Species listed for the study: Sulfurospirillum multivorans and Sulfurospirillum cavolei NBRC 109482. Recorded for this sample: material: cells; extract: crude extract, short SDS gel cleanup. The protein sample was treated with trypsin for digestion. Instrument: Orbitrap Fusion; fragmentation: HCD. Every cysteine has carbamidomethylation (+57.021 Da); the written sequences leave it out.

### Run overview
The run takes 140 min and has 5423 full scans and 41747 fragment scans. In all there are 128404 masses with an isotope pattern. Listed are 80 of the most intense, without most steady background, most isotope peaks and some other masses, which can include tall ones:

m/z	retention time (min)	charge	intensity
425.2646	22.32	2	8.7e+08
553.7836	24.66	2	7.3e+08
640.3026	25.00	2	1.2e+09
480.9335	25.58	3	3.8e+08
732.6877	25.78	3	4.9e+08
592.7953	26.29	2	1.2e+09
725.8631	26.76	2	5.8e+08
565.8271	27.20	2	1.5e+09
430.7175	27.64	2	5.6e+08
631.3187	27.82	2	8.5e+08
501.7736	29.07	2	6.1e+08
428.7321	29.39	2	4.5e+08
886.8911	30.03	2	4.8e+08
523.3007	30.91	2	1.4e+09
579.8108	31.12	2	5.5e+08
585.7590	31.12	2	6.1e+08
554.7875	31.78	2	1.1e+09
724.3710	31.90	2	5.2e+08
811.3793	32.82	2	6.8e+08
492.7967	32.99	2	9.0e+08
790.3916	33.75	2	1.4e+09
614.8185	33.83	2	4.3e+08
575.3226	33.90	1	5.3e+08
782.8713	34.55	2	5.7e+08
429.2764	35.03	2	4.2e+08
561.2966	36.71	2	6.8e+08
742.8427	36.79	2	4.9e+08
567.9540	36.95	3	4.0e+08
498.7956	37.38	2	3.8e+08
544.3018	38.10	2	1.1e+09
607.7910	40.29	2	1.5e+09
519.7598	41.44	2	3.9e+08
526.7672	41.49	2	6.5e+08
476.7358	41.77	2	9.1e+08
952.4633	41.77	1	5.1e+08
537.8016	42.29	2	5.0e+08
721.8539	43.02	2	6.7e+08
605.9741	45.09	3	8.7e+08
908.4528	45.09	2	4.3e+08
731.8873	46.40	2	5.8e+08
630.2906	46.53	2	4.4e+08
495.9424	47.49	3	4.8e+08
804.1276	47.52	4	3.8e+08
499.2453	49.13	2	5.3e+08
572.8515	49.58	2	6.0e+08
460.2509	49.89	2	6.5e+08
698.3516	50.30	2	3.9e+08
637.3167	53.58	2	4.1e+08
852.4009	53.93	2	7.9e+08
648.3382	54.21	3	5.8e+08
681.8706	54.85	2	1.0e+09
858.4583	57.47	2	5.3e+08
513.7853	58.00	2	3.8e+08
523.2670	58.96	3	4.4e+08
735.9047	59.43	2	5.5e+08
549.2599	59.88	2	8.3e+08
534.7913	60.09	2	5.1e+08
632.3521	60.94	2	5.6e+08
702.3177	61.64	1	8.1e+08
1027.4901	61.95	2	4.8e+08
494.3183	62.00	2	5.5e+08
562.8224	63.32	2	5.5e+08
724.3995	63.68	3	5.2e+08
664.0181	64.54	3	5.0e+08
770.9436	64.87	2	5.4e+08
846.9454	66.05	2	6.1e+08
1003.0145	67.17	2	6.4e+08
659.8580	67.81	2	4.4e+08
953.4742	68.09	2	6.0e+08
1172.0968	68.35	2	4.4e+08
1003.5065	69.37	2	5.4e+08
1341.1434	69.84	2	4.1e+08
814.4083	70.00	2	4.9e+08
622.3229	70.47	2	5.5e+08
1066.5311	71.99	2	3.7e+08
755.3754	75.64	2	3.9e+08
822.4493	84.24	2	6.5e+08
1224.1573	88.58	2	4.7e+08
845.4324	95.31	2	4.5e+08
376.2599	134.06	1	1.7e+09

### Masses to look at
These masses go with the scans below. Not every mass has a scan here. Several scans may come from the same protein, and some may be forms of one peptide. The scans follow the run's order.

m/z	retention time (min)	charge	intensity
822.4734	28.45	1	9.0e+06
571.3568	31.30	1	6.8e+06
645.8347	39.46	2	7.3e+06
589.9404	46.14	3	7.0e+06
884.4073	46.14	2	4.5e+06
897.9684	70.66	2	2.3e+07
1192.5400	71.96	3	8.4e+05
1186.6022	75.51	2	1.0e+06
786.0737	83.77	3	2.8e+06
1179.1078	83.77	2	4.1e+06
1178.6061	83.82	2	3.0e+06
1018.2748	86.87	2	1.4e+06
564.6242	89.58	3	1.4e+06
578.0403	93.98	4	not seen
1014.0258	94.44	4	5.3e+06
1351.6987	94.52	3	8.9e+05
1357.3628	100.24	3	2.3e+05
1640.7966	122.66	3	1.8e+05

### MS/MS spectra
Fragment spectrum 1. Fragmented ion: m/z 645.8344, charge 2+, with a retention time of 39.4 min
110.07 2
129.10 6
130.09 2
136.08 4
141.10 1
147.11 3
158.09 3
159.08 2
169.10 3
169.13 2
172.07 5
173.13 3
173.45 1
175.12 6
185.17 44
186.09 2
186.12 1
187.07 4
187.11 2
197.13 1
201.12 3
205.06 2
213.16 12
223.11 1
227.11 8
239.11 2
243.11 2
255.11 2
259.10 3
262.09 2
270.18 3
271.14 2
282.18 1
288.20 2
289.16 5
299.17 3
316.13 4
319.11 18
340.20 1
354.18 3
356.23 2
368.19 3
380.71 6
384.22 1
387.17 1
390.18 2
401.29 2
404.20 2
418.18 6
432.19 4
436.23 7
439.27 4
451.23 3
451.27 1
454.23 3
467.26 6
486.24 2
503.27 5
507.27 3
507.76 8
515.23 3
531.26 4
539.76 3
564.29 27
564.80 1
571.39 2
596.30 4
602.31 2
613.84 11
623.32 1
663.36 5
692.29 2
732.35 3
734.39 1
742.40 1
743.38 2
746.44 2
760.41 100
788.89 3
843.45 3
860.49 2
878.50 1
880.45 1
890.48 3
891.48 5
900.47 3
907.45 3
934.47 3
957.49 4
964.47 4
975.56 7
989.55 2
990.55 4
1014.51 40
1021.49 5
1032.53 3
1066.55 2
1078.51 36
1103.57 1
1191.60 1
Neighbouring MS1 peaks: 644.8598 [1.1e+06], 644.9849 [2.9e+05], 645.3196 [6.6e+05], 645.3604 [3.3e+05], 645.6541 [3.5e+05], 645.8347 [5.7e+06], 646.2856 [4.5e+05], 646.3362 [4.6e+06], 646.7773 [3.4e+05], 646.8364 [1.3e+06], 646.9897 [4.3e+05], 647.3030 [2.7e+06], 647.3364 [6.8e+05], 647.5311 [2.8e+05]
Assigned peaks: 175.12 (y1+ +R), 289.16 (y3+ +GG), 436.23 (y4+ +F), 507.27 (y5+ +A), 564.29 (y6+ +G), 663.36 (y7+ +V), 760.41 (y8+ +P), 380.71 (y8++), 907.45 (y9+ +M[+15.9949]), 454.23 (y9++), 964.47 (y10+ +G), 1021.49 (y11+ +G), 1078.51 (y12+ +G), 539.76 (y12++), 1191.60 (y13+ +I), 596.30 (y13++), 213.16 (b2+ +VI), 270.18 (b3+ +G), 384.22 (b5+ +GG), 531.26 (b6+ +M[+15.9949]), 158.09 (y1-NH3+), 743.38 (y8-NH3+), 843.45 (y9-CH4SO+), 900.47 (y10-CH4SO+), 957.49 (y11-CH4SO+), 1014.51 (y12-CH4SO+), 507.76 (y12-CH4SO++), 467.26 (b6-CH4SO+), 185.17 (a2+), 356.23 (a5+), 503.27 (a6+), 613.84 (parent-CH4SO++), 169.13 (PV-CO internal), 172.07 (GGG internal), 197.13 (PV internal), 205.06 (GM[+15.9949] internal), 262.09 (GGM[+15.9949] internal), 319.11 (GGGM[+15.9949] internal)
Proposed sequence: VIGGGM[+15.9949]PVGAFGGR, probability 0.99
Probable co-eluting peptide: SGNVLMEHSVEKGDIYR/3 at m/z 645.32, with 259.10 (b3+), 451.27 (y3+), 623.32 (y5+), 880.45 (y7+), 1066.55 (y9+)

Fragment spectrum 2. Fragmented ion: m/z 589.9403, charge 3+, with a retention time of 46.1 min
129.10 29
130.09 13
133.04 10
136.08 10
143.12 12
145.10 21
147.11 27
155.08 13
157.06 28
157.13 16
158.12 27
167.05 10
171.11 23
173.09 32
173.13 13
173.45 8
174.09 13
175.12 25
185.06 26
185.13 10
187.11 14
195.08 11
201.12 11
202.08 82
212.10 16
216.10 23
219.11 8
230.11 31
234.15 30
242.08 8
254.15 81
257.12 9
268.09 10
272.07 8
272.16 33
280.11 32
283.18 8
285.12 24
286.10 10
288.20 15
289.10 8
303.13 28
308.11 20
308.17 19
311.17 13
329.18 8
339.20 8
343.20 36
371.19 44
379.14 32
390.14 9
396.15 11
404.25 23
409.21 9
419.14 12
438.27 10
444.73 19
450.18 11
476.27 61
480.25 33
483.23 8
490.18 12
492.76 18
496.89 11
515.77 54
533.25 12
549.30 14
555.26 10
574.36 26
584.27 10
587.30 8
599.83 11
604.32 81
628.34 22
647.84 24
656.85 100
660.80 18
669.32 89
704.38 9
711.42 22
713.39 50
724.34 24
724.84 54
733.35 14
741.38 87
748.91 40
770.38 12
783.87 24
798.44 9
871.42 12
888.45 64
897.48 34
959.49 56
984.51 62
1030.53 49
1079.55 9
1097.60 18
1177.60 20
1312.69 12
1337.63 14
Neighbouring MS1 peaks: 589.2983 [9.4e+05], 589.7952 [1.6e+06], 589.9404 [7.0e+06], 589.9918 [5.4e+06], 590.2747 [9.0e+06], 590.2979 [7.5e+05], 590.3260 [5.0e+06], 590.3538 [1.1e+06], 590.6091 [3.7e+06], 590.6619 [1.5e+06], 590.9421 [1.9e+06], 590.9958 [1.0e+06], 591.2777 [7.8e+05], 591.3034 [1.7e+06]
Assigned peaks: 175.12 (y1+ +R), 288.20 (y2+ +L), 476.27 (y4+ +GM), 604.32 (y5+ +Q), 741.38 (y6+ +H), 371.19 (y6++), 888.45 (y7+ +F), 444.73 (y7++), 959.49 (y8+ +A), 480.25 (y8++), 1030.53 (y9+ +A), 515.77 (y9++), 1177.60 (y10+ +F), 1337.63 (y11+ +C), 669.32 (y11++), 733.35 (y12++ +Q), 783.87 (y13++ +T), 202.08 (b2+ +SN), 303.13 (b3+ +T), 587.30 (y5-NH3+), 871.42 (y7-NH3+), 660.80 (y11-NH3++), 724.84 (y12-NH3++), 185.06 (b2-NH3+), 285.12 (b3-H2O+), 286.10 (b3-NH3+), 174.09 (a2+), 584.27 (parent-NH3+++), 212.10 (TQ-H2O internal), 216.10 (NT internal), 219.11 (FA internal), 230.11 (TQ internal), 280.11 (CF-CO internal), 289.10 (QC internal), 308.11 (CF internal), 379.14 (CFA internal), 390.14 (TQC internal), 450.18 (CFAA internal), 133.04 (C(cam) immonium)
Proposed sequence: SNTQCFAAFHQGMLR, probability 0.99
Probable co-eluting peptide: ATVALGGTLSGEHGIGLSK/3 at m/z 589.99, with 147.11 (y1+), 173.09 (b2+), 234.15 (y2+), 272.16 (b3+), 343.20 (b4+), 404.25 (y4+), 574.36 (y6+), 711.42 (y7+), 897.48 (y9+), 984.51 (y10+), 1097.60 (y11+), 1312.69 (y14+)

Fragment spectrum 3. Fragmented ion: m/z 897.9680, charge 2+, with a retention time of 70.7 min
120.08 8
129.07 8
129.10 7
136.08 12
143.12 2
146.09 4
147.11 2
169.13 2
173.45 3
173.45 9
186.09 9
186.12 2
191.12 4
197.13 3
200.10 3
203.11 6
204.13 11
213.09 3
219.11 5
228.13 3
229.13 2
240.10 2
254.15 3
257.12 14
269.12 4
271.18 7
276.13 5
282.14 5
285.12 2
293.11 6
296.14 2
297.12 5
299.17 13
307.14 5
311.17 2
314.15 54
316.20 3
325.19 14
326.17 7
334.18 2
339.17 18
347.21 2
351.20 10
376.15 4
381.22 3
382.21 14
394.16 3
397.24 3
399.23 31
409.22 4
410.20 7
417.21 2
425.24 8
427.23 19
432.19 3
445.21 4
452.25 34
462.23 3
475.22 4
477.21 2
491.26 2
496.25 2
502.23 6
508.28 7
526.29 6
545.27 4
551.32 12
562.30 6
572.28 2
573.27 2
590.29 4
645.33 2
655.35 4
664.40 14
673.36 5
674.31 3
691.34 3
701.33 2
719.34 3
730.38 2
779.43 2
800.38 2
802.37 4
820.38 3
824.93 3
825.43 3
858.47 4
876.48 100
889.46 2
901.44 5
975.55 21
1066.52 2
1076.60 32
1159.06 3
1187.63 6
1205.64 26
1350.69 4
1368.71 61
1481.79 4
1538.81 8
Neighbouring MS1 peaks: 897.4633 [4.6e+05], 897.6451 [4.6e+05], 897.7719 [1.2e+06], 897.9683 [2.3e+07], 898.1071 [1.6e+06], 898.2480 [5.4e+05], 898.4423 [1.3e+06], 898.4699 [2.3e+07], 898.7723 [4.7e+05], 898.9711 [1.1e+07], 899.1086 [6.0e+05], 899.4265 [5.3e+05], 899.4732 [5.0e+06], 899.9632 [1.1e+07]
Assigned peaks: 147.11 (y1+ +K), 204.13 (y2+ +G), 351.20 (y3+ +F), 452.25 (y4+ +T), 551.32 (y5+ +V), 664.40 (y6+ +L), 779.43 (y7+ +D), 876.48 (y8+ +P), 975.55 (y9+ +V), 1076.60 (y10+ +T), 1205.64 (y11+ +E), 1368.71 (y12+ +Y), 1481.79 (y13+ +I), 1538.81 (y14+ +G), 129.07 (b2+ +GA), 257.12 (b3+ +Q), 314.15 (b4+ +G), 427.23 (b5+ +I), 590.29 (b6+ +Y), 719.34 (b7+ +E), 820.38 (b8+ +T), 129.10 (y1-H2O+), 186.12 (y2-H2O+), 334.18 (y3-NH3+), 858.47 (y8-H2O+), 1187.63 (y11-H2O+), 1350.69 (y12-H2O+), 824.93 (y15-H2O++), 240.10 (b3-NH3+), 296.14 (b4-H2O+), 297.12 (b4-NH3+), 409.22 (b5-H2O+), 410.20 (b5-NH3+), 572.28 (b6-H2O+), 573.27 (b6-NH3+), 701.33 (b7-H2O+), 802.37 (b8-H2O+), 901.44 (b9-H2O+), 229.13 (a3+), 399.23 (a5+), 562.30 (a6+), 691.34 (a7+), 169.13 (VP-CO internal), 186.09 (QG internal), 197.13 (VP internal), 200.10 (AQ internal), 213.09 (PD internal), 293.11 (YE internal), 299.17 (QGI internal), 326.17 (PDL internal), 376.15 (YET-H2O internal), 394.16 (YET internal), 425.24 (VPDL internal), 462.23 (QGIY internal), 526.29 (PDLVT internal), 673.36 (PDLVTF internal), 120.08 (F immonium), 136.08 (Y immonium), 825.43 (y15-H2O++ isotope)
Proposed sequence: GAQGIYETVPDLVTFGK, probability 0.99

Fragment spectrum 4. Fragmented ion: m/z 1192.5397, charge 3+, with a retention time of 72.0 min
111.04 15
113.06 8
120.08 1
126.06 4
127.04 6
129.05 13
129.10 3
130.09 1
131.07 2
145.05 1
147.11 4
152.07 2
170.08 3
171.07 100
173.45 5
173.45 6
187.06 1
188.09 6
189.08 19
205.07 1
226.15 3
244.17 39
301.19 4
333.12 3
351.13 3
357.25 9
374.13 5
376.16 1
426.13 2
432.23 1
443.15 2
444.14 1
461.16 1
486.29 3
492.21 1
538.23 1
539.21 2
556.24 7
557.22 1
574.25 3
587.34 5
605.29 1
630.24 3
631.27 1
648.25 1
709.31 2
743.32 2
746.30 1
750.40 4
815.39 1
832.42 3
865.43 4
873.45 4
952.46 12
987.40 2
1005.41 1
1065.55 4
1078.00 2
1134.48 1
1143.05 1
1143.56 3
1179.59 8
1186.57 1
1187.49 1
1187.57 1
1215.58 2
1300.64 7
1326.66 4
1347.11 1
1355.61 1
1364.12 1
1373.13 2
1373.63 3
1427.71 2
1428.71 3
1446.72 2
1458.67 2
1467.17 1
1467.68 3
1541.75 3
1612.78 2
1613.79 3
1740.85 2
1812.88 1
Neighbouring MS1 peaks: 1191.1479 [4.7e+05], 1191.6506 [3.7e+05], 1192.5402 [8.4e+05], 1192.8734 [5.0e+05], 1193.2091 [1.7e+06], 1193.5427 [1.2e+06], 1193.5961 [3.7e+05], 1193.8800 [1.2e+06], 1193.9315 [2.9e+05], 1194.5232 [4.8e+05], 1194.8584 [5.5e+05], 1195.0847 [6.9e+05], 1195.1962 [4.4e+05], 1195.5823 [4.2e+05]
Assigned peaks: none made
Proposed sequence: no peptide assigned

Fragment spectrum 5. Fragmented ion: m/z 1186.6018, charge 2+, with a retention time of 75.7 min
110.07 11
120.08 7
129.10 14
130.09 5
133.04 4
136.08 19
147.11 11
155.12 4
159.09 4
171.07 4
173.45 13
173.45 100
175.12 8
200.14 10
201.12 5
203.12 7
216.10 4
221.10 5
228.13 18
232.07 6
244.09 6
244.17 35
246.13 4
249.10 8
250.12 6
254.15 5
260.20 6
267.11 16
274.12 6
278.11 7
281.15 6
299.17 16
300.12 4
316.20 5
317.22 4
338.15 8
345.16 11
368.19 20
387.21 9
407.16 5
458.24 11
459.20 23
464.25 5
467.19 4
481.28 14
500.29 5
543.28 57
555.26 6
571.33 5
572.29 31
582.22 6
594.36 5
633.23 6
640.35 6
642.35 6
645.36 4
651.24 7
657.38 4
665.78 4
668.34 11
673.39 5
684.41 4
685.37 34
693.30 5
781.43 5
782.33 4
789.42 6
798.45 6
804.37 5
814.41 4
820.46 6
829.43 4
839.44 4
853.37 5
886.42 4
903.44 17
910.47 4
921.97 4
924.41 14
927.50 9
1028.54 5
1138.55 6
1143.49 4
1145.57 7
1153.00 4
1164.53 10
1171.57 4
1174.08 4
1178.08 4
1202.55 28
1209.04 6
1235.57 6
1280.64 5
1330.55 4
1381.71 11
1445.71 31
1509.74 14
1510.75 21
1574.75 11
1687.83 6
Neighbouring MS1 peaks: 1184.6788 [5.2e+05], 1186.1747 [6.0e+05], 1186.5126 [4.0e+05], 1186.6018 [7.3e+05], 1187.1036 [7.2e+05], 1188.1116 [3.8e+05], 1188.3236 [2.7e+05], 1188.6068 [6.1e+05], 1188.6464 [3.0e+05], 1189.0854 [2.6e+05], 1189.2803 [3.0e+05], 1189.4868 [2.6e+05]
Assigned peaks: 147.11 (y1+ +K), 244.17 (y2+ +P), 543.28 (y5+ +PSD), 642.35 (y6+ +V), 789.42 (y7+ +F), 1164.53 (y11+), 1235.57 (y12+ +A), 1445.71 (y14+ +PI), 1574.75 (y15+ +E), 1687.83 (y16+ +I), 228.13 (b2+ +NI), 299.17 (b3+ +A), 459.20 (b4+ +C), 572.29 (b5+ +I), 685.37 (b6+ +I), 798.45 (b7+ +I), 927.50 (b8+ +E), 129.10 (y1-H2O+), 130.09 (y1-NH3+), 1171.57 (y12-CH4SO+), 1381.71 (y14-CH4SO+), 1510.75 (y15-CH4SO+), 555.26 (b5-NH3+), 668.34 (b6-NH3+), 781.43 (b7-NH3+), 910.47 (b8-NH3+), 1509.74 (b14-NH3+), 200.14 (a2+), 657.38 (a6+), 300.12 (PSD internal), 345.16 (IAC internal), 387.21 (CII internal), 458.24 (IACI internal), 500.29 (CIII internal), 120.08 (F immonium), 133.04 (C(cam) immonium)
Proposed sequence: NIACIIIEPIAGNM[+15.9949]GFVPSDPK, probability 0.99
Probable co-eluting peptide: EHAEDSIAAYNEIAEAMRDGEISEDEGNNNYV/3 at m/z 1185.85, with 267.11 (b2+), 281.15 (y2+), 338.15 (b3+), 467.19 (b4+), 582.22 (b5+), 782.33 (b7+), 853.37 (b8+), 924.41 (b9+), 1330.55 (b12+)

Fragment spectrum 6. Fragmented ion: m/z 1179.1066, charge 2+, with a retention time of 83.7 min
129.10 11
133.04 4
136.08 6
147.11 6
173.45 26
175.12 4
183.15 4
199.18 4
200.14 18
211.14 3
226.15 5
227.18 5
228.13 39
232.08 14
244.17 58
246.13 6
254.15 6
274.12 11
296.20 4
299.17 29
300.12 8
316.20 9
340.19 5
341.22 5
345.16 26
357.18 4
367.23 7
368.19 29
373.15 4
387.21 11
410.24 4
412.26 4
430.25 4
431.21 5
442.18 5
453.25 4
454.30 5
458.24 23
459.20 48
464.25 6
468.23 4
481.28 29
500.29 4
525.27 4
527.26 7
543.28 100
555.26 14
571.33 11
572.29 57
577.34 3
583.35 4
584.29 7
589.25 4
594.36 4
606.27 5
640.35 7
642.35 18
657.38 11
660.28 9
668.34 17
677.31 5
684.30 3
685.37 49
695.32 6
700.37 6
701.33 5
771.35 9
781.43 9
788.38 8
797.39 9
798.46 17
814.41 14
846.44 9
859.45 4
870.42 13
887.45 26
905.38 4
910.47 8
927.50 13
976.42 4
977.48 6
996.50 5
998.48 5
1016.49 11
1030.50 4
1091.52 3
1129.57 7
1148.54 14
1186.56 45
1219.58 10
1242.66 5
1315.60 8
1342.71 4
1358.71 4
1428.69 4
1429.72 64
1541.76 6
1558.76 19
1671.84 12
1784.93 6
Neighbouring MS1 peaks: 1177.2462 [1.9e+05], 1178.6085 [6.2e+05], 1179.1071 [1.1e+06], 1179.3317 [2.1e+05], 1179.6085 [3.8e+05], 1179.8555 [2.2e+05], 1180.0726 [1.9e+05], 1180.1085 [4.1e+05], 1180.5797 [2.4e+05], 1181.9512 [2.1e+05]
Assigned peaks: 147.11 (y1+ +K), 244.17 (y2+ +P), 543.28 (y5+ +PSD), 642.35 (y6+ +V), 846.44 (y8+ +GF), 977.48 (y9+ +M), 1091.52 (y10+ +N), 1148.54 (y11+ +G), 1219.58 (y12+ +A), 1429.72 (y14+ +PI), 1558.76 (y15+ +E), 1671.84 (y16+ +I), 1784.93 (y17+ +I), 228.13 (b2+ +NI), 299.17 (b3+ +A), 459.20 (b4+ +C), 572.29 (b5+ +I), 685.37 (b6+ +I), 798.46 (b7+ +I), 927.50 (b8+ +E), 129.10 (y1-H2O+), 226.15 (y2-H2O+), 525.27 (y5-H2O+), 442.18 (b4-NH3+), 555.26 (b5-NH3+), 668.34 (b6-NH3+), 781.43 (b7-NH3+), 910.47 (b8-NH3+), 200.14 (a2+), 431.21 (a4+), 657.38 (a6+), 183.15 (PI-CO internal), 199.18 (II-CO internal), 211.14 (PI internal), 227.18 (II internal), 232.08 (AC internal), 246.13 (CI-CO internal), 274.12 (CI internal), 300.12 (PSD internal), 340.19 (IEP internal), 345.16 (IAC internal), 387.21 (CII internal), 453.25 (PIAGN internal), 458.24 (IACI internal), 500.29 (CIII internal), 584.29 (PIAGNM internal), 133.04 (C(cam) immonium)
Proposed sequence: NIACIIIEPIAGNMGFVPSDPK isolated at M+1, probability 0.99

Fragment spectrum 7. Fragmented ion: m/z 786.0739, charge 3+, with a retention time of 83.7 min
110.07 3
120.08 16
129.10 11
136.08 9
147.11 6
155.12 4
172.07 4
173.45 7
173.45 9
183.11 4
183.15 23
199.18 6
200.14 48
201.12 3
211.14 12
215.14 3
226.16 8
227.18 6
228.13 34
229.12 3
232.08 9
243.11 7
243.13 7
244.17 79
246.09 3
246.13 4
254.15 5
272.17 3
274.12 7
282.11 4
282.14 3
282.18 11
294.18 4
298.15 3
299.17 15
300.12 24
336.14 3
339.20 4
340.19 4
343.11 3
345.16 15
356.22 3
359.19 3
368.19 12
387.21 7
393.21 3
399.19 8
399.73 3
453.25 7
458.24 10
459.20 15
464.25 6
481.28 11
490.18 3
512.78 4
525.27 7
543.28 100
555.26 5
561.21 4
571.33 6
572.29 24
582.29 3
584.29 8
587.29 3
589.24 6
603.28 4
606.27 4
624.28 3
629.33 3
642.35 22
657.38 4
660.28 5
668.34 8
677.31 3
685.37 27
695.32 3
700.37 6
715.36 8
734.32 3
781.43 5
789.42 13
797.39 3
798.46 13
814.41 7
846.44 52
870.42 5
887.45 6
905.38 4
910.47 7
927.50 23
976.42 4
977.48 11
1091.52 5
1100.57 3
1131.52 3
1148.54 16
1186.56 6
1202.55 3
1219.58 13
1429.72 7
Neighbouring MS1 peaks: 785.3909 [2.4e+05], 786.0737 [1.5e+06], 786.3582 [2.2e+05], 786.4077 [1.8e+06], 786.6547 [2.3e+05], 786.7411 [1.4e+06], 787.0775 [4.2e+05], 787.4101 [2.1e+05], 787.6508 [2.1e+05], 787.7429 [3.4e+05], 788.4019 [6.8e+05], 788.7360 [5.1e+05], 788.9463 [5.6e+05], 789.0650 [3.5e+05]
Compared with scan 5, this peptide measures about 15.99 Da lighter. Recurring here: that scan's b6+, b7+, b8+, y1+, y2+, y5+, y6+ and y7+. Moved by the same mass: scan 5's y11+ to 1148.54, y12+ to 1219.58, y14+ to 1429.72.
Assigned peaks: 147.11 (y1+ +K), 244.17 (y2+ +P), 359.19 (y3+ +D), 543.28 (y5+ +PS), 642.35 (y6+ +V), 789.42 (y7+ +F), 846.44 (y8+ +G), 977.48 (y9+ +M), 1091.52 (y10+ +N), 1148.54 (y11+ +G), 1219.58 (y12+ +A), 1429.72 (y14+ +PI), 715.36 (y14++), 228.13 (b2+ +NI), 299.17 (b3+ +A), 459.20 (b4+ +C), 572.29 (b5+ +I), 685.37 (b6+ +I), 798.46 (b7+ +I), 927.50 (b8+ +E), 129.10 (y1-H2O+), 226.16 (y2-H2O+), 525.27 (y5-H2O+), 1131.52 (y11-NH3+), 1202.55 (y12-NH3+), 282.14 (b3-NH3+), 555.26 (b5-NH3+), 668.34 (b6-NH3+), 781.43 (b7-NH3+), 910.47 (b8-NH3+), 200.14 (a2+), 657.38 (a6+), 172.07 (GN internal), 183.15 (PI-CO internal), 199.18 (II-CO internal), 211.14 (PI internal), 215.14 (IE-CO internal), 227.18 (II internal), 232.08 (AC internal), 243.11 (AGN internal), 243.13 (IE internal), 246.09 (NM internal), 246.13 (CI-CO internal), 274.12 (CI internal), 282.11 (PSD-H2O internal), 282.18 (PIA internal), 300.12 (PSD internal), 336.14 (MGF internal), 339.20 (PIAG internal), 340.19 (IEP internal), 345.16 (IAC internal), 356.22 (IIE internal), 387.21 (CII internal), 399.19 (VPSD internal), 453.25 (PIAGN internal), 458.24 (IACI internal), 584.29 (PIAGNM internal), 120.08 (F immonium)
Proposed sequence: NIACIIIEPIAGNMGFVPSDPK, probability 0.99

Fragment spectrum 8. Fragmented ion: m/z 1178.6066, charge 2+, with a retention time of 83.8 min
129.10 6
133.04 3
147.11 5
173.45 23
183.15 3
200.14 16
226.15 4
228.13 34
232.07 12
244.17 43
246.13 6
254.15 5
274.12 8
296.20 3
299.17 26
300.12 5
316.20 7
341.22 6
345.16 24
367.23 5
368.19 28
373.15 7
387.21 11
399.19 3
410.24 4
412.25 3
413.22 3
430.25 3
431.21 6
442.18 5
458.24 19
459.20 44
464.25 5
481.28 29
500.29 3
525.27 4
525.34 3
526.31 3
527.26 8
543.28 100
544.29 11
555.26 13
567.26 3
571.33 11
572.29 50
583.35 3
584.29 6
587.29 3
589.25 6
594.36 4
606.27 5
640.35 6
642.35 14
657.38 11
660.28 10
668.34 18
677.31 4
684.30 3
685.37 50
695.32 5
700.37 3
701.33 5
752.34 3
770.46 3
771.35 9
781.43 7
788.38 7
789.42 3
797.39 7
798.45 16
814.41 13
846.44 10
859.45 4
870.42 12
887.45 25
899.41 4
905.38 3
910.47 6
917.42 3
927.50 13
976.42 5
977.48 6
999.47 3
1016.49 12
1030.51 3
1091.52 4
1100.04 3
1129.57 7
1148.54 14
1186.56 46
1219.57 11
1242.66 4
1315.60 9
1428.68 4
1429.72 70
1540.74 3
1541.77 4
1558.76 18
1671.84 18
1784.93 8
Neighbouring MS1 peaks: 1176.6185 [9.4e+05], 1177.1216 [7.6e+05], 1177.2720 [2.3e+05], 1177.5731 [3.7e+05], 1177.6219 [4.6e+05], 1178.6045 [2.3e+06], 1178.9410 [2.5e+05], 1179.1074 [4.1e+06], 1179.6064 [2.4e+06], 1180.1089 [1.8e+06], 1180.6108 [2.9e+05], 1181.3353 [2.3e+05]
Same neutral mass as scan 7, in a different charge state and at about the same time. The peaks in common include scan 7's y6+, y7+, y8+, y9+, y10+, y11+, y12+ and y14+.
Assigned peaks: 147.11 (y1+ +K), 244.17 (y2+ +P), 543.28 (y5+ +PSD), 642.35 (y6+ +V), 789.42 (y7+ +F), 846.44 (y8+ +G), 977.48 (y9+ +M), 1091.52 (y10+ +N), 1148.54 (y11+ +G), 1219.57 (y12+ +A), 1429.72 (y14+ +PI), 1558.76 (y15+ +E), 1671.84 (y16+ +I), 1784.93 (y17+ +I), 228.13 (b2+ +NI), 299.17 (b3+ +A), 459.20 (b4+ +C), 572.29 (b5+ +I), 685.37 (b6+ +I), 798.45 (b7+ +I), 927.50 (b8+ +E), 129.10 (y1-H2O+), 226.15 (y2-H2O+), 525.27 (y5-H2O+), 1540.74 (y15-H2O+), 442.18 (b4-NH3+), 555.26 (b5-NH3+), 668.34 (b6-NH3+), 781.43 (b7-NH3+), 910.47 (b8-NH3+), 200.14 (a2+), 431.21 (a4+), 544.29 (a5+), 657.38 (a6+), 770.46 (a7+), 232.07 (AC internal), 246.13 (CI-CO internal), 274.12 (CI internal), 300.12 (PSD internal), 345.16 (IAC internal), 387.21 (CII internal), 399.19 (VPSD internal), 458.24 (IACI internal), 500.29 (CIII internal), 584.29 (PIAGNM internal), 133.04 (C(cam) immonium)
Proposed sequence: NIACIIIEPIAGNMGFVPSDPK, probability 0.99

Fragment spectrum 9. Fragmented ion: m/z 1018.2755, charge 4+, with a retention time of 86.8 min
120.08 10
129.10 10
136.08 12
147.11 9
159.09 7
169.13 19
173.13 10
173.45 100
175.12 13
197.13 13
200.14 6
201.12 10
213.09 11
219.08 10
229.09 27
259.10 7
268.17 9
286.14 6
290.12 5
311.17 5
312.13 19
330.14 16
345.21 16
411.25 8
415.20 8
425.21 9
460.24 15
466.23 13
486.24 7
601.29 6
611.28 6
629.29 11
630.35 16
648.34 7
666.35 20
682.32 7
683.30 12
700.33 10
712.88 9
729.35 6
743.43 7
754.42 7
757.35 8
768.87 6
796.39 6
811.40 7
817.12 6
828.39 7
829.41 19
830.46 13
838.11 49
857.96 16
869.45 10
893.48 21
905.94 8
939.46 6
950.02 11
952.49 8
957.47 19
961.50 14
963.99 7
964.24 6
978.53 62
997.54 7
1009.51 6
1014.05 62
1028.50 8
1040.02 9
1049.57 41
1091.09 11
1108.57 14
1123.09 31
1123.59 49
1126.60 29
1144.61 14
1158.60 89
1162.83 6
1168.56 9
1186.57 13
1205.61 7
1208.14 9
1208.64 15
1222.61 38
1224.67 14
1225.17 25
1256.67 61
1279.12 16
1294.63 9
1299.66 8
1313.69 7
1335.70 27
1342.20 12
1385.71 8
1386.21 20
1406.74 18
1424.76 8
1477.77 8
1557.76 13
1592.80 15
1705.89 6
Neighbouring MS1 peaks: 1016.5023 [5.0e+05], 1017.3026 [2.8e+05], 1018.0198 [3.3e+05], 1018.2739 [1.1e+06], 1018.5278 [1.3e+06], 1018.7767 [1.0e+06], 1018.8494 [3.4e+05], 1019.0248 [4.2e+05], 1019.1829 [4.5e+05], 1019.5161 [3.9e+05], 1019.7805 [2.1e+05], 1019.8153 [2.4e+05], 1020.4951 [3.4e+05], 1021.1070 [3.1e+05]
Assigned peaks: 175.12 (y1+ +R), 411.25 (y3+ +HV), 754.42 (y6+ +ETL), 869.45 (y7+ +D), 997.54 (y8+ +K), 1144.61 (y9+ +F), 857.96 (y14++), 893.48 (y15++ +A), 950.02 (y16++ +L), 978.53 (y17++ +G), 1014.05 (y18++ +A), 1049.57 (y19++ +A), 1123.09 (y20++ +M[+15.9949]), 1158.60 (y21++ +A), 1208.14 (y22++ +V), 1256.67 (y23++ +P), 838.11 (y23+++), 1313.69 (y24++ +N), 1342.20 (y25++ +G), 1385.71 (y26++ +S), 201.12 (b2+ +LS), 666.35 (b7+), 829.41 (b8+ +Y), 957.47 (b9+ +Q), 1028.50 (b10+ +A), 1186.57 (b12+ +GT), 1299.66 (b13+ +L), 1557.76 (b16+ +SGN), 1126.60 (y9-H2O+), 1091.09 (y20-CH4SO++), 1224.67 (y23-CH4SO++), 648.34 (b7-H2O+), 811.40 (b8-H2O+), 939.46 (b9-H2O+), 1168.56 (b12-H2O+), 173.13 (a2+), 169.13 (PV-CO internal), 197.13 (PV internal), 213.09 (PD internal), 219.08 (AM[+15.9949] internal), 259.10 (SGN internal), 268.17 (PVA internal), 290.12 (AM[+15.9949]A internal), 311.17 (NPV internal), 415.20 (PVAM[+15.9949] internal), 466.23 (PDGPV internal), 486.24 (PVAM[+15.9949]A internal), 629.29 (PDGPVY internal), 120.08 (F immonium), 136.08 (Y immonium), 1123.59 (y20++ isotope), 1208.64 (y22++ isotope), 1225.17 (y23-CH4SO++ isotope), 1386.21 (y26++ isotope)
Proposed sequence: LSPDGPVYQAGTLSGNPVAM[+15.9949]AAGLASLEQIFKDETLHVR isolated at M+1, probability 0.99

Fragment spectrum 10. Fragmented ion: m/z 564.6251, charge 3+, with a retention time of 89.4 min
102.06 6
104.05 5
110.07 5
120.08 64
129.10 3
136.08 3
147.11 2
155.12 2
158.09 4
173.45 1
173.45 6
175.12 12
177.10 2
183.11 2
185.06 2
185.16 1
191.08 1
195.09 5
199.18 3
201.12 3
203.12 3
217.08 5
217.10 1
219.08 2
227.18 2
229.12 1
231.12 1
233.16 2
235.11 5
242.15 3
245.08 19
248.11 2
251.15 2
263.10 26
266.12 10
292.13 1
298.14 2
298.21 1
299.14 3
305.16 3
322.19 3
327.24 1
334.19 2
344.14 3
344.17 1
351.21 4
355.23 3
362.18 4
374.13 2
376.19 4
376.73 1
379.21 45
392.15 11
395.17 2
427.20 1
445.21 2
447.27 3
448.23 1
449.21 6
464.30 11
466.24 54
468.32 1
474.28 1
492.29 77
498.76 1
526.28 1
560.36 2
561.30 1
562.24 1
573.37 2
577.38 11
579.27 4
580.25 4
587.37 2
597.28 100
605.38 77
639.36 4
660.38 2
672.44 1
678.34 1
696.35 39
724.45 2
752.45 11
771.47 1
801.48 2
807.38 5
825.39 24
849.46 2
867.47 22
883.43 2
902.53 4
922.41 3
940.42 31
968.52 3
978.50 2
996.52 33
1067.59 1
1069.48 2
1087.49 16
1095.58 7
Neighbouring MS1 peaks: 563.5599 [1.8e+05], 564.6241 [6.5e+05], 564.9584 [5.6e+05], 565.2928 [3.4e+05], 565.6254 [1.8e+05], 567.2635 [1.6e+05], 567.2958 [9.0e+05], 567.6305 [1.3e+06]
Assigned peaks: 175.12 (y1+ +R), 322.19 (y2+ +F), 466.24 (y4+ +SG), 597.28 (y5+ +M), 299.14 (y5++), 696.35 (y6+ +V), 825.39 (y7+ +E), 940.42 (y8+ +D), 1087.49 (y9+ +F), 195.09 (b2+ +HG), 266.12 (b3+ +A), 379.21 (b4+ +L), 492.29 (b5+ +L), 605.38 (b6+ +I), 752.45 (b7+ +F), 376.73 (b7++), 867.47 (b8+ +D), 996.52 (b9+ +E), 498.76 (b9++), 1095.58 (b10+ +V), 158.09 (y1-NH3+), 305.16 (y2-NH3+), 362.18 (y3-NH3+), 448.23 (y4-H2O+), 449.21 (y4-NH3+), 579.27 (y5-H2O+), 580.25 (y5-NH3+), 678.34 (y6-H2O+), 807.38 (y7-H2O+), 922.41 (y8-H2O+), 1069.48 (y9-H2O+), 248.11 (b3-H2O+), 474.28 (b5-H2O+), 587.37 (b6-H2O+), 849.46 (b8-H2O+), 978.50 (b9-H2O+), 351.21 (a4+), 464.30 (a5+), 577.38 (a6+), 724.45 (a7+), 968.52 (a9+), 1067.59 (a10+), 191.08 (MS-CO internal), 199.18 (LL-CO internal), 201.12 (EV-CO internal), 203.12 (VM-CO internal), 217.08 (DE-CO internal), 219.08 (MS internal), 227.18 (LL internal), 229.12 (EV internal), 231.12 (VM internal), 235.11 (FD-CO internal), 242.15 (GAL internal), 245.08 (DE internal), 263.10 (FD internal), 292.13 (SGF internal), 298.21 (ALL internal), 344.14 (DEV internal), 355.23 (GALL internal), 374.13 (FDE-H2O internal), 376.19 (IFD internal), 392.15 (FDE internal), 102.06 (E immonium), 104.05 (M immonium), 110.07 (H immonium), 120.08 (F immonium)
Proposed sequence: HGALLIFDEVMSGFR, probability 0.99

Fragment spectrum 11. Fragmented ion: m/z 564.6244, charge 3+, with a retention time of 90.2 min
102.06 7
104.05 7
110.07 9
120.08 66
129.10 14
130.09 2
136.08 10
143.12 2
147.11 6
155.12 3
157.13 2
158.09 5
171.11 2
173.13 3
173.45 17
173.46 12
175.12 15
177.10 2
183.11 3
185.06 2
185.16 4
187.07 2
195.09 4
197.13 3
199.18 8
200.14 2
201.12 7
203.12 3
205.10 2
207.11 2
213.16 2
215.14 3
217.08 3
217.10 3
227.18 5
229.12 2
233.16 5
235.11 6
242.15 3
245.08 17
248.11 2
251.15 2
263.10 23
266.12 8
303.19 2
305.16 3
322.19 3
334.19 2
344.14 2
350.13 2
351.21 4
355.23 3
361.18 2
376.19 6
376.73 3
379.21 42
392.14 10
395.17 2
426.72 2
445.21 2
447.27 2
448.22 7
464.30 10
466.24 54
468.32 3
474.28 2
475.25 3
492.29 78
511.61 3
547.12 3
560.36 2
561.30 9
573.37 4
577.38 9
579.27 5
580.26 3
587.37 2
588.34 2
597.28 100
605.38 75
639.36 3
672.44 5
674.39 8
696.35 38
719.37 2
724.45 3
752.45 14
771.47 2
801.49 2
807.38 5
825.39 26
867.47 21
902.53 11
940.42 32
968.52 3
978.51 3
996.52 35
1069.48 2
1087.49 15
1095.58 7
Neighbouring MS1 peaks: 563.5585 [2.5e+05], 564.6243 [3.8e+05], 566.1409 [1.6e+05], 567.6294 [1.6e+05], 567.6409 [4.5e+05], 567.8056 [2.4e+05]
Same precursor as scan 10. Recurring here: scan 10's y1+, y2+, y4+, y5+, y6+, y7+, y8+ and y9+.
Assigned peaks: 175.12 (y1+ +R), 322.19 (y2+ +F), 466.24 (y4+ +SG), 597.28 (y5+ +M), 696.35 (y6+ +V), 825.39 (y7+ +E), 940.42 (y8+ +D), 1087.49 (y9+ +F), 195.09 (b2+ +HG), 266.12 (b3+ +A), 379.21 (b4+ +L), 492.29 (b5+ +L), 605.38 (b6+ +I), 303.19 (b6++), 752.45 (b7+ +F), 376.73 (b7++), 867.47 (b8+ +D), 996.52 (b9+ +E), 1095.58 (b10+ +V), 158.09 (y1-NH3+), 305.16 (y2-NH3+), 579.27 (y5-H2O+), 580.26 (y5-NH3+), 807.38 (y7-H2O+), 1069.48 (y9-H2O+), 248.11 (b3-H2O+), 474.28 (b5-H2O+), 587.37 (b6-H2O+), 978.51 (b9-H2O+), 351.21 (a4+), 464.30 (a5+), 577.38 (a6+), 724.45 (a7+), 968.52 (a9+), 177.10 (GF-CO internal), 199.18 (LL-CO internal), 201.12 (EV-CO internal), 205.10 (GF internal), 217.08 (DE-CO internal), 227.18 (LL internal), 229.12 (EV internal), 235.11 (FD-CO internal), 242.15 (GAL internal), 245.08 (DE internal), 263.10 (FD internal), 344.14 (DEV internal), 355.23 (GALL internal), 376.19 (IFD internal), 392.14 (FDE internal), 102.06 (E immonium), 104.05 (M immonium), 110.07 (H immonium), 120.08 (F immonium)
Proposed sequence: HGALLIFDEVMSGFR, probability 0.99

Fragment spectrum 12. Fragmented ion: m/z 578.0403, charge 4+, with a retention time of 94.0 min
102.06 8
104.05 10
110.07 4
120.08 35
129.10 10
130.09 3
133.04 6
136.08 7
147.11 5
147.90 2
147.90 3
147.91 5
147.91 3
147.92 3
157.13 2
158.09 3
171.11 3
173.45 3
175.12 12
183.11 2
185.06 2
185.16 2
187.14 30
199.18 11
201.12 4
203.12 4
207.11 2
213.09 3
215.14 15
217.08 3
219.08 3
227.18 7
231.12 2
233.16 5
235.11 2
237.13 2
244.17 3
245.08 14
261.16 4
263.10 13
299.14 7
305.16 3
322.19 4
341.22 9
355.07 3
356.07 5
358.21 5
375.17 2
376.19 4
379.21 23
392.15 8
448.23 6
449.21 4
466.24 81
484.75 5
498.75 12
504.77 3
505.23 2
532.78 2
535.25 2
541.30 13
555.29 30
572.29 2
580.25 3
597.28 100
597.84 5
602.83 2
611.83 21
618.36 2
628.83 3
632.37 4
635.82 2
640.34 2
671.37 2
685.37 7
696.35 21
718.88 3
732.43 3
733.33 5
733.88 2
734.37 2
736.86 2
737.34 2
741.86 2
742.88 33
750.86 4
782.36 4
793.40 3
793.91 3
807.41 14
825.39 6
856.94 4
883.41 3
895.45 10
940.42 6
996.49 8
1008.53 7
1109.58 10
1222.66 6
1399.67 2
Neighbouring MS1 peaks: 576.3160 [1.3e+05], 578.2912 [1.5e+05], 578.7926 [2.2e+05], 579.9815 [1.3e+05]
Compared with scan 10, the neutral mass is about 617.28 Da heavier. The peaks in common include scan 10's y1+, y2+, y4+, y5+, y5++, y6+, y7+ and y8+. Shifted by that mass, divided by the ion's charge: scan 10's b3+ to 883.41 (b8+ here), b4+ to 996.49 (b9+ here), b5+ to 1109.58 (b10+ here), b6+ to 1222.66 (b11+ here), b7++ to 685.37 (b12++ here).
Assigned peaks: 175.12 (y1+ +R), 322.19 (y2+ +F), 379.21 (y3+ +G), 466.24 (y4+ +S), 597.28 (y5+ +M), 299.14 (y5++), 696.35 (y6+ +V), 825.39 (y7+ +E), 940.42 (y8+ +D), 215.14 (b2+ +TL), 375.17 (b3+ +C), 883.41 (b8+), 996.49 (b9+ +L), 498.75 (b9++), 1109.58 (b10+ +L), 555.29 (b10++), 1222.66 (b11+ +I), 611.83 (b11++), 685.37 (b12++ +F), 742.88 (b13++ +D), 807.41 (b14++ +E), 856.94 (b15++ +V), 158.09 (y1-NH3+), 305.16 (y2-NH3+), 448.23 (y4-H2O+), 449.21 (y4-NH3+), 580.25 (y5-NH3+), 535.25 (y9-H2O++), 737.34 (b6-H2O+), 602.83 (b11-H2O++), 733.88 (b13-H2O++), 734.37 (b13-NH3++), 187.14 (a2+), 199.18 (LL-CO internal), 203.12 (VM-CO internal), 217.08 (DE-CO internal), 219.08 (MS internal), 227.18 (LL internal), 231.12 (VM internal), 233.16 (IF-CO internal), 235.11 (FD-CO internal), 245.08 (DE internal), 261.16 (IF internal), 263.10 (FD internal), 376.19 (IFD internal), 392.15 (FDE internal), 505.23 (IFDE internal), 102.06 (E immonium), 104.05 (M immonium), 110.07 (H immonium), 120.08 (F immonium), 133.04 (C(cam) immonium)
Proposed sequence: TLCDKHGALLIFDEVMSGFR, probability 0.99

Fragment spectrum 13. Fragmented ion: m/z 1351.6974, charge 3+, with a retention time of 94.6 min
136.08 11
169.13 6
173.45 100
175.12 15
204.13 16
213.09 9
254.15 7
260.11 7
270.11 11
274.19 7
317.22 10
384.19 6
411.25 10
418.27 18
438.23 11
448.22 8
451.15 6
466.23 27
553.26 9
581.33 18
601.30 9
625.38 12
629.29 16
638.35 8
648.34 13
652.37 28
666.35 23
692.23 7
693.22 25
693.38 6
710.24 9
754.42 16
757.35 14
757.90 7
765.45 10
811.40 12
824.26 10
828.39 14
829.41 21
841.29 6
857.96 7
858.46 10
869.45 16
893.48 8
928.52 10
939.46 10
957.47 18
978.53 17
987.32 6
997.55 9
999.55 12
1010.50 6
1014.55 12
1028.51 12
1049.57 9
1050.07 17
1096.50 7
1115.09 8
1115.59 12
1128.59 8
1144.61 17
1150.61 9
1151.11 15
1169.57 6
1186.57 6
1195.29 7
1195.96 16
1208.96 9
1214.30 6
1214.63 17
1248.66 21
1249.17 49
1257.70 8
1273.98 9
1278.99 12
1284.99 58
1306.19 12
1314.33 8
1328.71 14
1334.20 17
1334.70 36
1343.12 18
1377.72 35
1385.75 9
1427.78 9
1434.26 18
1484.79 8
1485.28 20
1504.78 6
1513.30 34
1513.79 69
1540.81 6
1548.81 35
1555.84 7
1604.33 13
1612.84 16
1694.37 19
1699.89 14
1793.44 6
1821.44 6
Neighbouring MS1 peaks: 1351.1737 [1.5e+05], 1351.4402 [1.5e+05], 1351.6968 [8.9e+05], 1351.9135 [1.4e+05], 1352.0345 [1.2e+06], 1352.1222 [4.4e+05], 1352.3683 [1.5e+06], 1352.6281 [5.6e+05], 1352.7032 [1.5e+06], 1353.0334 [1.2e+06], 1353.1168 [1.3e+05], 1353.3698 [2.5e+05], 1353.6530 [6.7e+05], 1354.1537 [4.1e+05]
Assigned peaks: 175.12 (y1+ +R), 274.19 (y2+ +V), 411.25 (y3+ +H), 625.38 (y5+ +TL), 754.42 (y6+ +E), 869.45 (y7+ +D), 997.55 (y8+ +K), 1144.61 (y9+ +F), 1257.70 (y10+ +I), 1385.75 (y11+ +Q), 693.38 (y11++), 757.90 (y12++ +E), 857.96 (y14++ +SL), 893.48 (y15++ +A), 978.53 (y17++ +GL), 1049.57 (y19++ +AA), 1115.09 (y20++ +M), 1150.61 (y21++ +A), 1248.66 (y23++ +PV), 1334.20 (y25++ +GN), 1377.72 (y26++ +S), 1434.26 (y27++ +L), 1484.79 (y28++ +T), 1513.30 (y29++ +G), 1548.81 (y30++ +A), 1612.84 (y31++ +Q), 1694.37 (y32++ +Y), 1284.99 (y37+++), 666.35 (b7+), 829.41 (b8+ +Y), 957.47 (b9+ +Q), 1028.51 (b10+ +A), 1186.57 (b12+ +GT), 1504.78 (y29-NH3++), 1604.33 (y31-NH3++), 648.34 (b7-H2O+), 811.40 (b8-H2O+), 939.46 (b9-H2O+), 1010.50 (b10-H2O+), 638.35 (a7+), 254.15 (GPV internal), 270.11 (PDG internal), 466.23 (PDGPV internal), 629.29 (PDGPVY internal), 136.08 (Y immonium), 858.46 (y14++ isotope), 1050.07 (y19++ isotope), 1115.59 (y20++ isotope), 1151.11 (y21++ isotope), 1249.17 (y23++ isotope), 1334.70 (y25++ isotope), 1485.28 (y28++ isotope), 1513.79 (y29++ isotope)
Proposed sequence: LSPDGPVYQAGTLSGNPVAMAAGLASLEQIFKDETLHVR, probability 0.99

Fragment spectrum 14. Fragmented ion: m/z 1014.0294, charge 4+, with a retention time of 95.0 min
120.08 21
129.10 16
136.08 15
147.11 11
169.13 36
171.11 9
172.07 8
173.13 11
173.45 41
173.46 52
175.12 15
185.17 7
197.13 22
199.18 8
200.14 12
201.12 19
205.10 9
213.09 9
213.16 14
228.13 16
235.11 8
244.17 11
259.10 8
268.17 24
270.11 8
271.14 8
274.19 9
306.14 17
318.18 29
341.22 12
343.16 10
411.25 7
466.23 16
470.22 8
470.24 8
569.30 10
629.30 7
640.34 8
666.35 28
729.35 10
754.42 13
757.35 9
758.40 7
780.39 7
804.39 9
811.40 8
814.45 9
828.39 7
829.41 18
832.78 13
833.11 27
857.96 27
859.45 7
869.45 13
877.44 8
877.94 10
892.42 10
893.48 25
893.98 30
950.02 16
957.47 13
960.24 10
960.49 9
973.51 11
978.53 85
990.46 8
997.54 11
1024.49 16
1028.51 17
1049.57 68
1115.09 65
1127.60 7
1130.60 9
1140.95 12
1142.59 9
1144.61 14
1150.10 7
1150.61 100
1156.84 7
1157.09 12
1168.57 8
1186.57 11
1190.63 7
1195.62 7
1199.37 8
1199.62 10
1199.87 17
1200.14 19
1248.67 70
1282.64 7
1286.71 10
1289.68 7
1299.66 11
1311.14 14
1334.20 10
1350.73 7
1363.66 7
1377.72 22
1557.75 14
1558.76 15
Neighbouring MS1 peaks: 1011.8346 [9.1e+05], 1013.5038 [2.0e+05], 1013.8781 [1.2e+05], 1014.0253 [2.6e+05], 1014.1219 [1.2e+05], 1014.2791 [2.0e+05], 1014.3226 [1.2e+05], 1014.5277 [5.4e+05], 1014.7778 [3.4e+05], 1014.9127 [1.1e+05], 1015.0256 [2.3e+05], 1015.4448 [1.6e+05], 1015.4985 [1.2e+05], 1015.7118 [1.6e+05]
The same neutral mass as scan 13, at another charge and at about the same time. The peaks in common include scan 13's y15++, y17++, y19++, y20++, y21++, y23++, y25++ and y26++.
Assigned peaks: 175.12 (y1+ +R), 274.19 (y2+ +V), 411.25 (y3+ +H), 754.42 (y6+ +ETL), 869.45 (y7+ +D), 997.54 (y8+ +K), 1144.61 (y9+ +F), 814.45 (y13++), 857.96 (y14++ +S), 893.48 (y15++ +A), 950.02 (y16++ +L), 978.53 (y17++ +G), 1049.57 (y19++ +AA), 1115.09 (y20++ +M), 1150.61 (y21++ +A), 1200.14 (y22++ +V), 1248.67 (y23++ +P), 832.78 (y23+++), 1334.20 (y25++ +GN), 1377.72 (y26++ +S), 201.12 (b2+ +LS), 470.22 (b5+ +PDG), 666.35 (b7+ +PV), 829.41 (b8+ +Y), 957.47 (b9+ +Q), 1028.51 (b10+ +A), 1186.57 (b12+ +GT), 1299.66 (b13+ +L), 1557.75 (b16+ +SGN), 811.40 (b8-H2O+), 1168.57 (b12-H2O+), 1282.64 (b13-NH3+), 173.13 (a2+), 169.13 (PV-CO internal), 171.11 (VA internal), 172.07 (GN internal), 197.13 (PV internal), 213.09 (PD internal), 259.10 (SGN internal), 268.17 (PVA internal), 270.11 (PDG internal), 466.23 (PDGPV internal), 470.24 (PVAMA internal), 629.30 (PDGPVY internal), 120.08 (F immonium), 136.08 (Y immonium), 833.11 (y23+++ isotope), 893.98 (y15++ isotope), 1558.76 (b16+ isotope)
Proposed sequence: LSPDGPVYQAGTLSGNPVAMAAGLASLEQIFKDETLHVR, probability 0.99

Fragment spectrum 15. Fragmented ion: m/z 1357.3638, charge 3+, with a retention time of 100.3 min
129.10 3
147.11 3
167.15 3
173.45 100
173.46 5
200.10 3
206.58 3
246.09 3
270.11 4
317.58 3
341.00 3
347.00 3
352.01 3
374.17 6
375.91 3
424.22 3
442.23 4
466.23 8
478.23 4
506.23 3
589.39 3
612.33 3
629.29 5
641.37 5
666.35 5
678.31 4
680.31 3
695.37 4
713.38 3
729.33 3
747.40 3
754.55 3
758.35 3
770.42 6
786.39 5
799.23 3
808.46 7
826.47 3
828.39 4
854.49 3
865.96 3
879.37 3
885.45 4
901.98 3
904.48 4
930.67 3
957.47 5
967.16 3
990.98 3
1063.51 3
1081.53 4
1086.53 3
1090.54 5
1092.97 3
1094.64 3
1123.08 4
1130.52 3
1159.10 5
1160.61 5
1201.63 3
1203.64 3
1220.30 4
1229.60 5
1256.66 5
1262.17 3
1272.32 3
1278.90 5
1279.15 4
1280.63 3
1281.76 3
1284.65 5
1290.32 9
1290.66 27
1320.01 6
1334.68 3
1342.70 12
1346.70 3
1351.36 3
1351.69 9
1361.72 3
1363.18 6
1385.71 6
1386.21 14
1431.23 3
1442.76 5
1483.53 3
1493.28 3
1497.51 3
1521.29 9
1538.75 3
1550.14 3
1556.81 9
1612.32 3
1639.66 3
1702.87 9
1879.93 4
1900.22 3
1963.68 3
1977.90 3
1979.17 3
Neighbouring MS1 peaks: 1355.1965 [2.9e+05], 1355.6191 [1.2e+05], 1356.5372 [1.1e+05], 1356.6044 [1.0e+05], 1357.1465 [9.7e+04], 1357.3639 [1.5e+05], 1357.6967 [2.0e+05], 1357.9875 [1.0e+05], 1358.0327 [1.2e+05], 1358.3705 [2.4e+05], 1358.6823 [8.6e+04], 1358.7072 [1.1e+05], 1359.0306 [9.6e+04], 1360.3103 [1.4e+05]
Assigned peaks: 641.37 (y5+), 770.42 (y6+ +E), 885.45 (y7+ +D), 1160.61 (y9+ +FK), 865.96 (y14++), 1123.08 (y20++), 1256.66 (y23++ +PVA), 1385.71 (y26++ +SGN), 1521.29 (y29++ +GTL), 1556.81 (y30++ +A), 1290.32 (y37+++), 666.35 (b7+), 957.47 (b9+ +YQ), 1612.32 (y31-NH3++), 1351.36 (parent-NH3+++), 1290.66 (y37+++ isotope), 1351.69 (parent-NH3+++ isotope), 1386.21 (y26++ isotope)
Proposed sequence: LSPDGPVYQAGTLSGNPVAMAAGLASLEQIFKDETLH[+15.9949]VR isolated at M+1, probability 0.90

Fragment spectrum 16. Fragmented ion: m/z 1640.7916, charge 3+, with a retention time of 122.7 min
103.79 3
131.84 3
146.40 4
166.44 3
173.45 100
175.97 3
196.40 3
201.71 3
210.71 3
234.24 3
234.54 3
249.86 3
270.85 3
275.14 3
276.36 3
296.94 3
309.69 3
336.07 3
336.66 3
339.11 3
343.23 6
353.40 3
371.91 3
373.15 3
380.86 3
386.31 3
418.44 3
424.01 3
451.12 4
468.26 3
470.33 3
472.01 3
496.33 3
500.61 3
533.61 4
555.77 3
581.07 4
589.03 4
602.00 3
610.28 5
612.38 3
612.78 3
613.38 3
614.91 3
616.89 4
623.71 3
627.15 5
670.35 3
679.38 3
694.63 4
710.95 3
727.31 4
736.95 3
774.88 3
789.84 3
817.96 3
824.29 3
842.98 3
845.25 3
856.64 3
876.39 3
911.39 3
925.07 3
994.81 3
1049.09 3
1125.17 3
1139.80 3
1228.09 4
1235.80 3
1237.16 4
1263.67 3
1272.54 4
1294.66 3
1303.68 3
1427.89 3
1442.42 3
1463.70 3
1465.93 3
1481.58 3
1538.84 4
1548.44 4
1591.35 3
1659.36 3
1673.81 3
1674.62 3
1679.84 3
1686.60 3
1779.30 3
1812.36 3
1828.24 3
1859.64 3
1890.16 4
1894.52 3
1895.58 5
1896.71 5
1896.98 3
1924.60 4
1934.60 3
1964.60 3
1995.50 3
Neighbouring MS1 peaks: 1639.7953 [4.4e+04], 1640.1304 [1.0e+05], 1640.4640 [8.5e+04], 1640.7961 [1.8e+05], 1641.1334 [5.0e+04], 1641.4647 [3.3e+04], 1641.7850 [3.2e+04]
Assigned peaks: none made
Proposed sequence: unassigned

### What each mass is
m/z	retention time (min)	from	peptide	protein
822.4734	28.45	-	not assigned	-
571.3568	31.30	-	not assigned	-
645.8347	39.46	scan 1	VIGGGM[+15.9949]PVGAFGGR	hemL
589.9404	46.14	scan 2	SNTQCFAAFHQGMLR	hemL
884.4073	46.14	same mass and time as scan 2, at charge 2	SNTQCFAAFHQGMLR	hemL
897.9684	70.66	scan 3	GAQGIYETVPDLVTFGK	hemL
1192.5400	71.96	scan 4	not assigned	-
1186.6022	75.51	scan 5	NIACIIIEPIAGNM[+15.9949]GFVPSDPK	hemL
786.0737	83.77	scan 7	NIACIIIEPIAGNMGFVPSDPK	hemL
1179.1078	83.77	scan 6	NIACIIIEPIAGNMGFVPSDPK isolated at M+1	hemL
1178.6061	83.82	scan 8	NIACIIIEPIAGNMGFVPSDPK	hemL
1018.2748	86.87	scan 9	LSPDGPVYQAGTLSGNPVAM[+15.9949]AAGLASLEQIFKDETLHVR isolated at M+1	hemL
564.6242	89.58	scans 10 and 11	HGALLIFDEVMSGFR	hemL
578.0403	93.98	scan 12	TLCDKHGALLIFDEVMSGFR	hemL
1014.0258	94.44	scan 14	LSPDGPVYQAGTLSGNPVAMAAGLASLEQIFKDETLHVR	hemL
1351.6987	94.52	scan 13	LSPDGPVYQAGTLSGNPVAMAAGLASLEQIFKDETLHVR	hemL
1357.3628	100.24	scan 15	LSPDGPVYQAGTLSGNPVAMAAGLASLEQIFKDETLH[+15.9949]VR isolated at M+1	hemL
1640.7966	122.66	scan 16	not assigned	-

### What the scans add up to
- Scans 1, 2, 3, 5, 6, 7, 8, 9, 10, 11, 12, 13, 14 and 15: 7 peptides of Glutamate-1-semialdehyde 2,1-aminomutase (hemL, A0AA86ALB2). These scans cover residues 198-219, 226-245, 250-280, 287-325 and 375-389 of its 428 residues.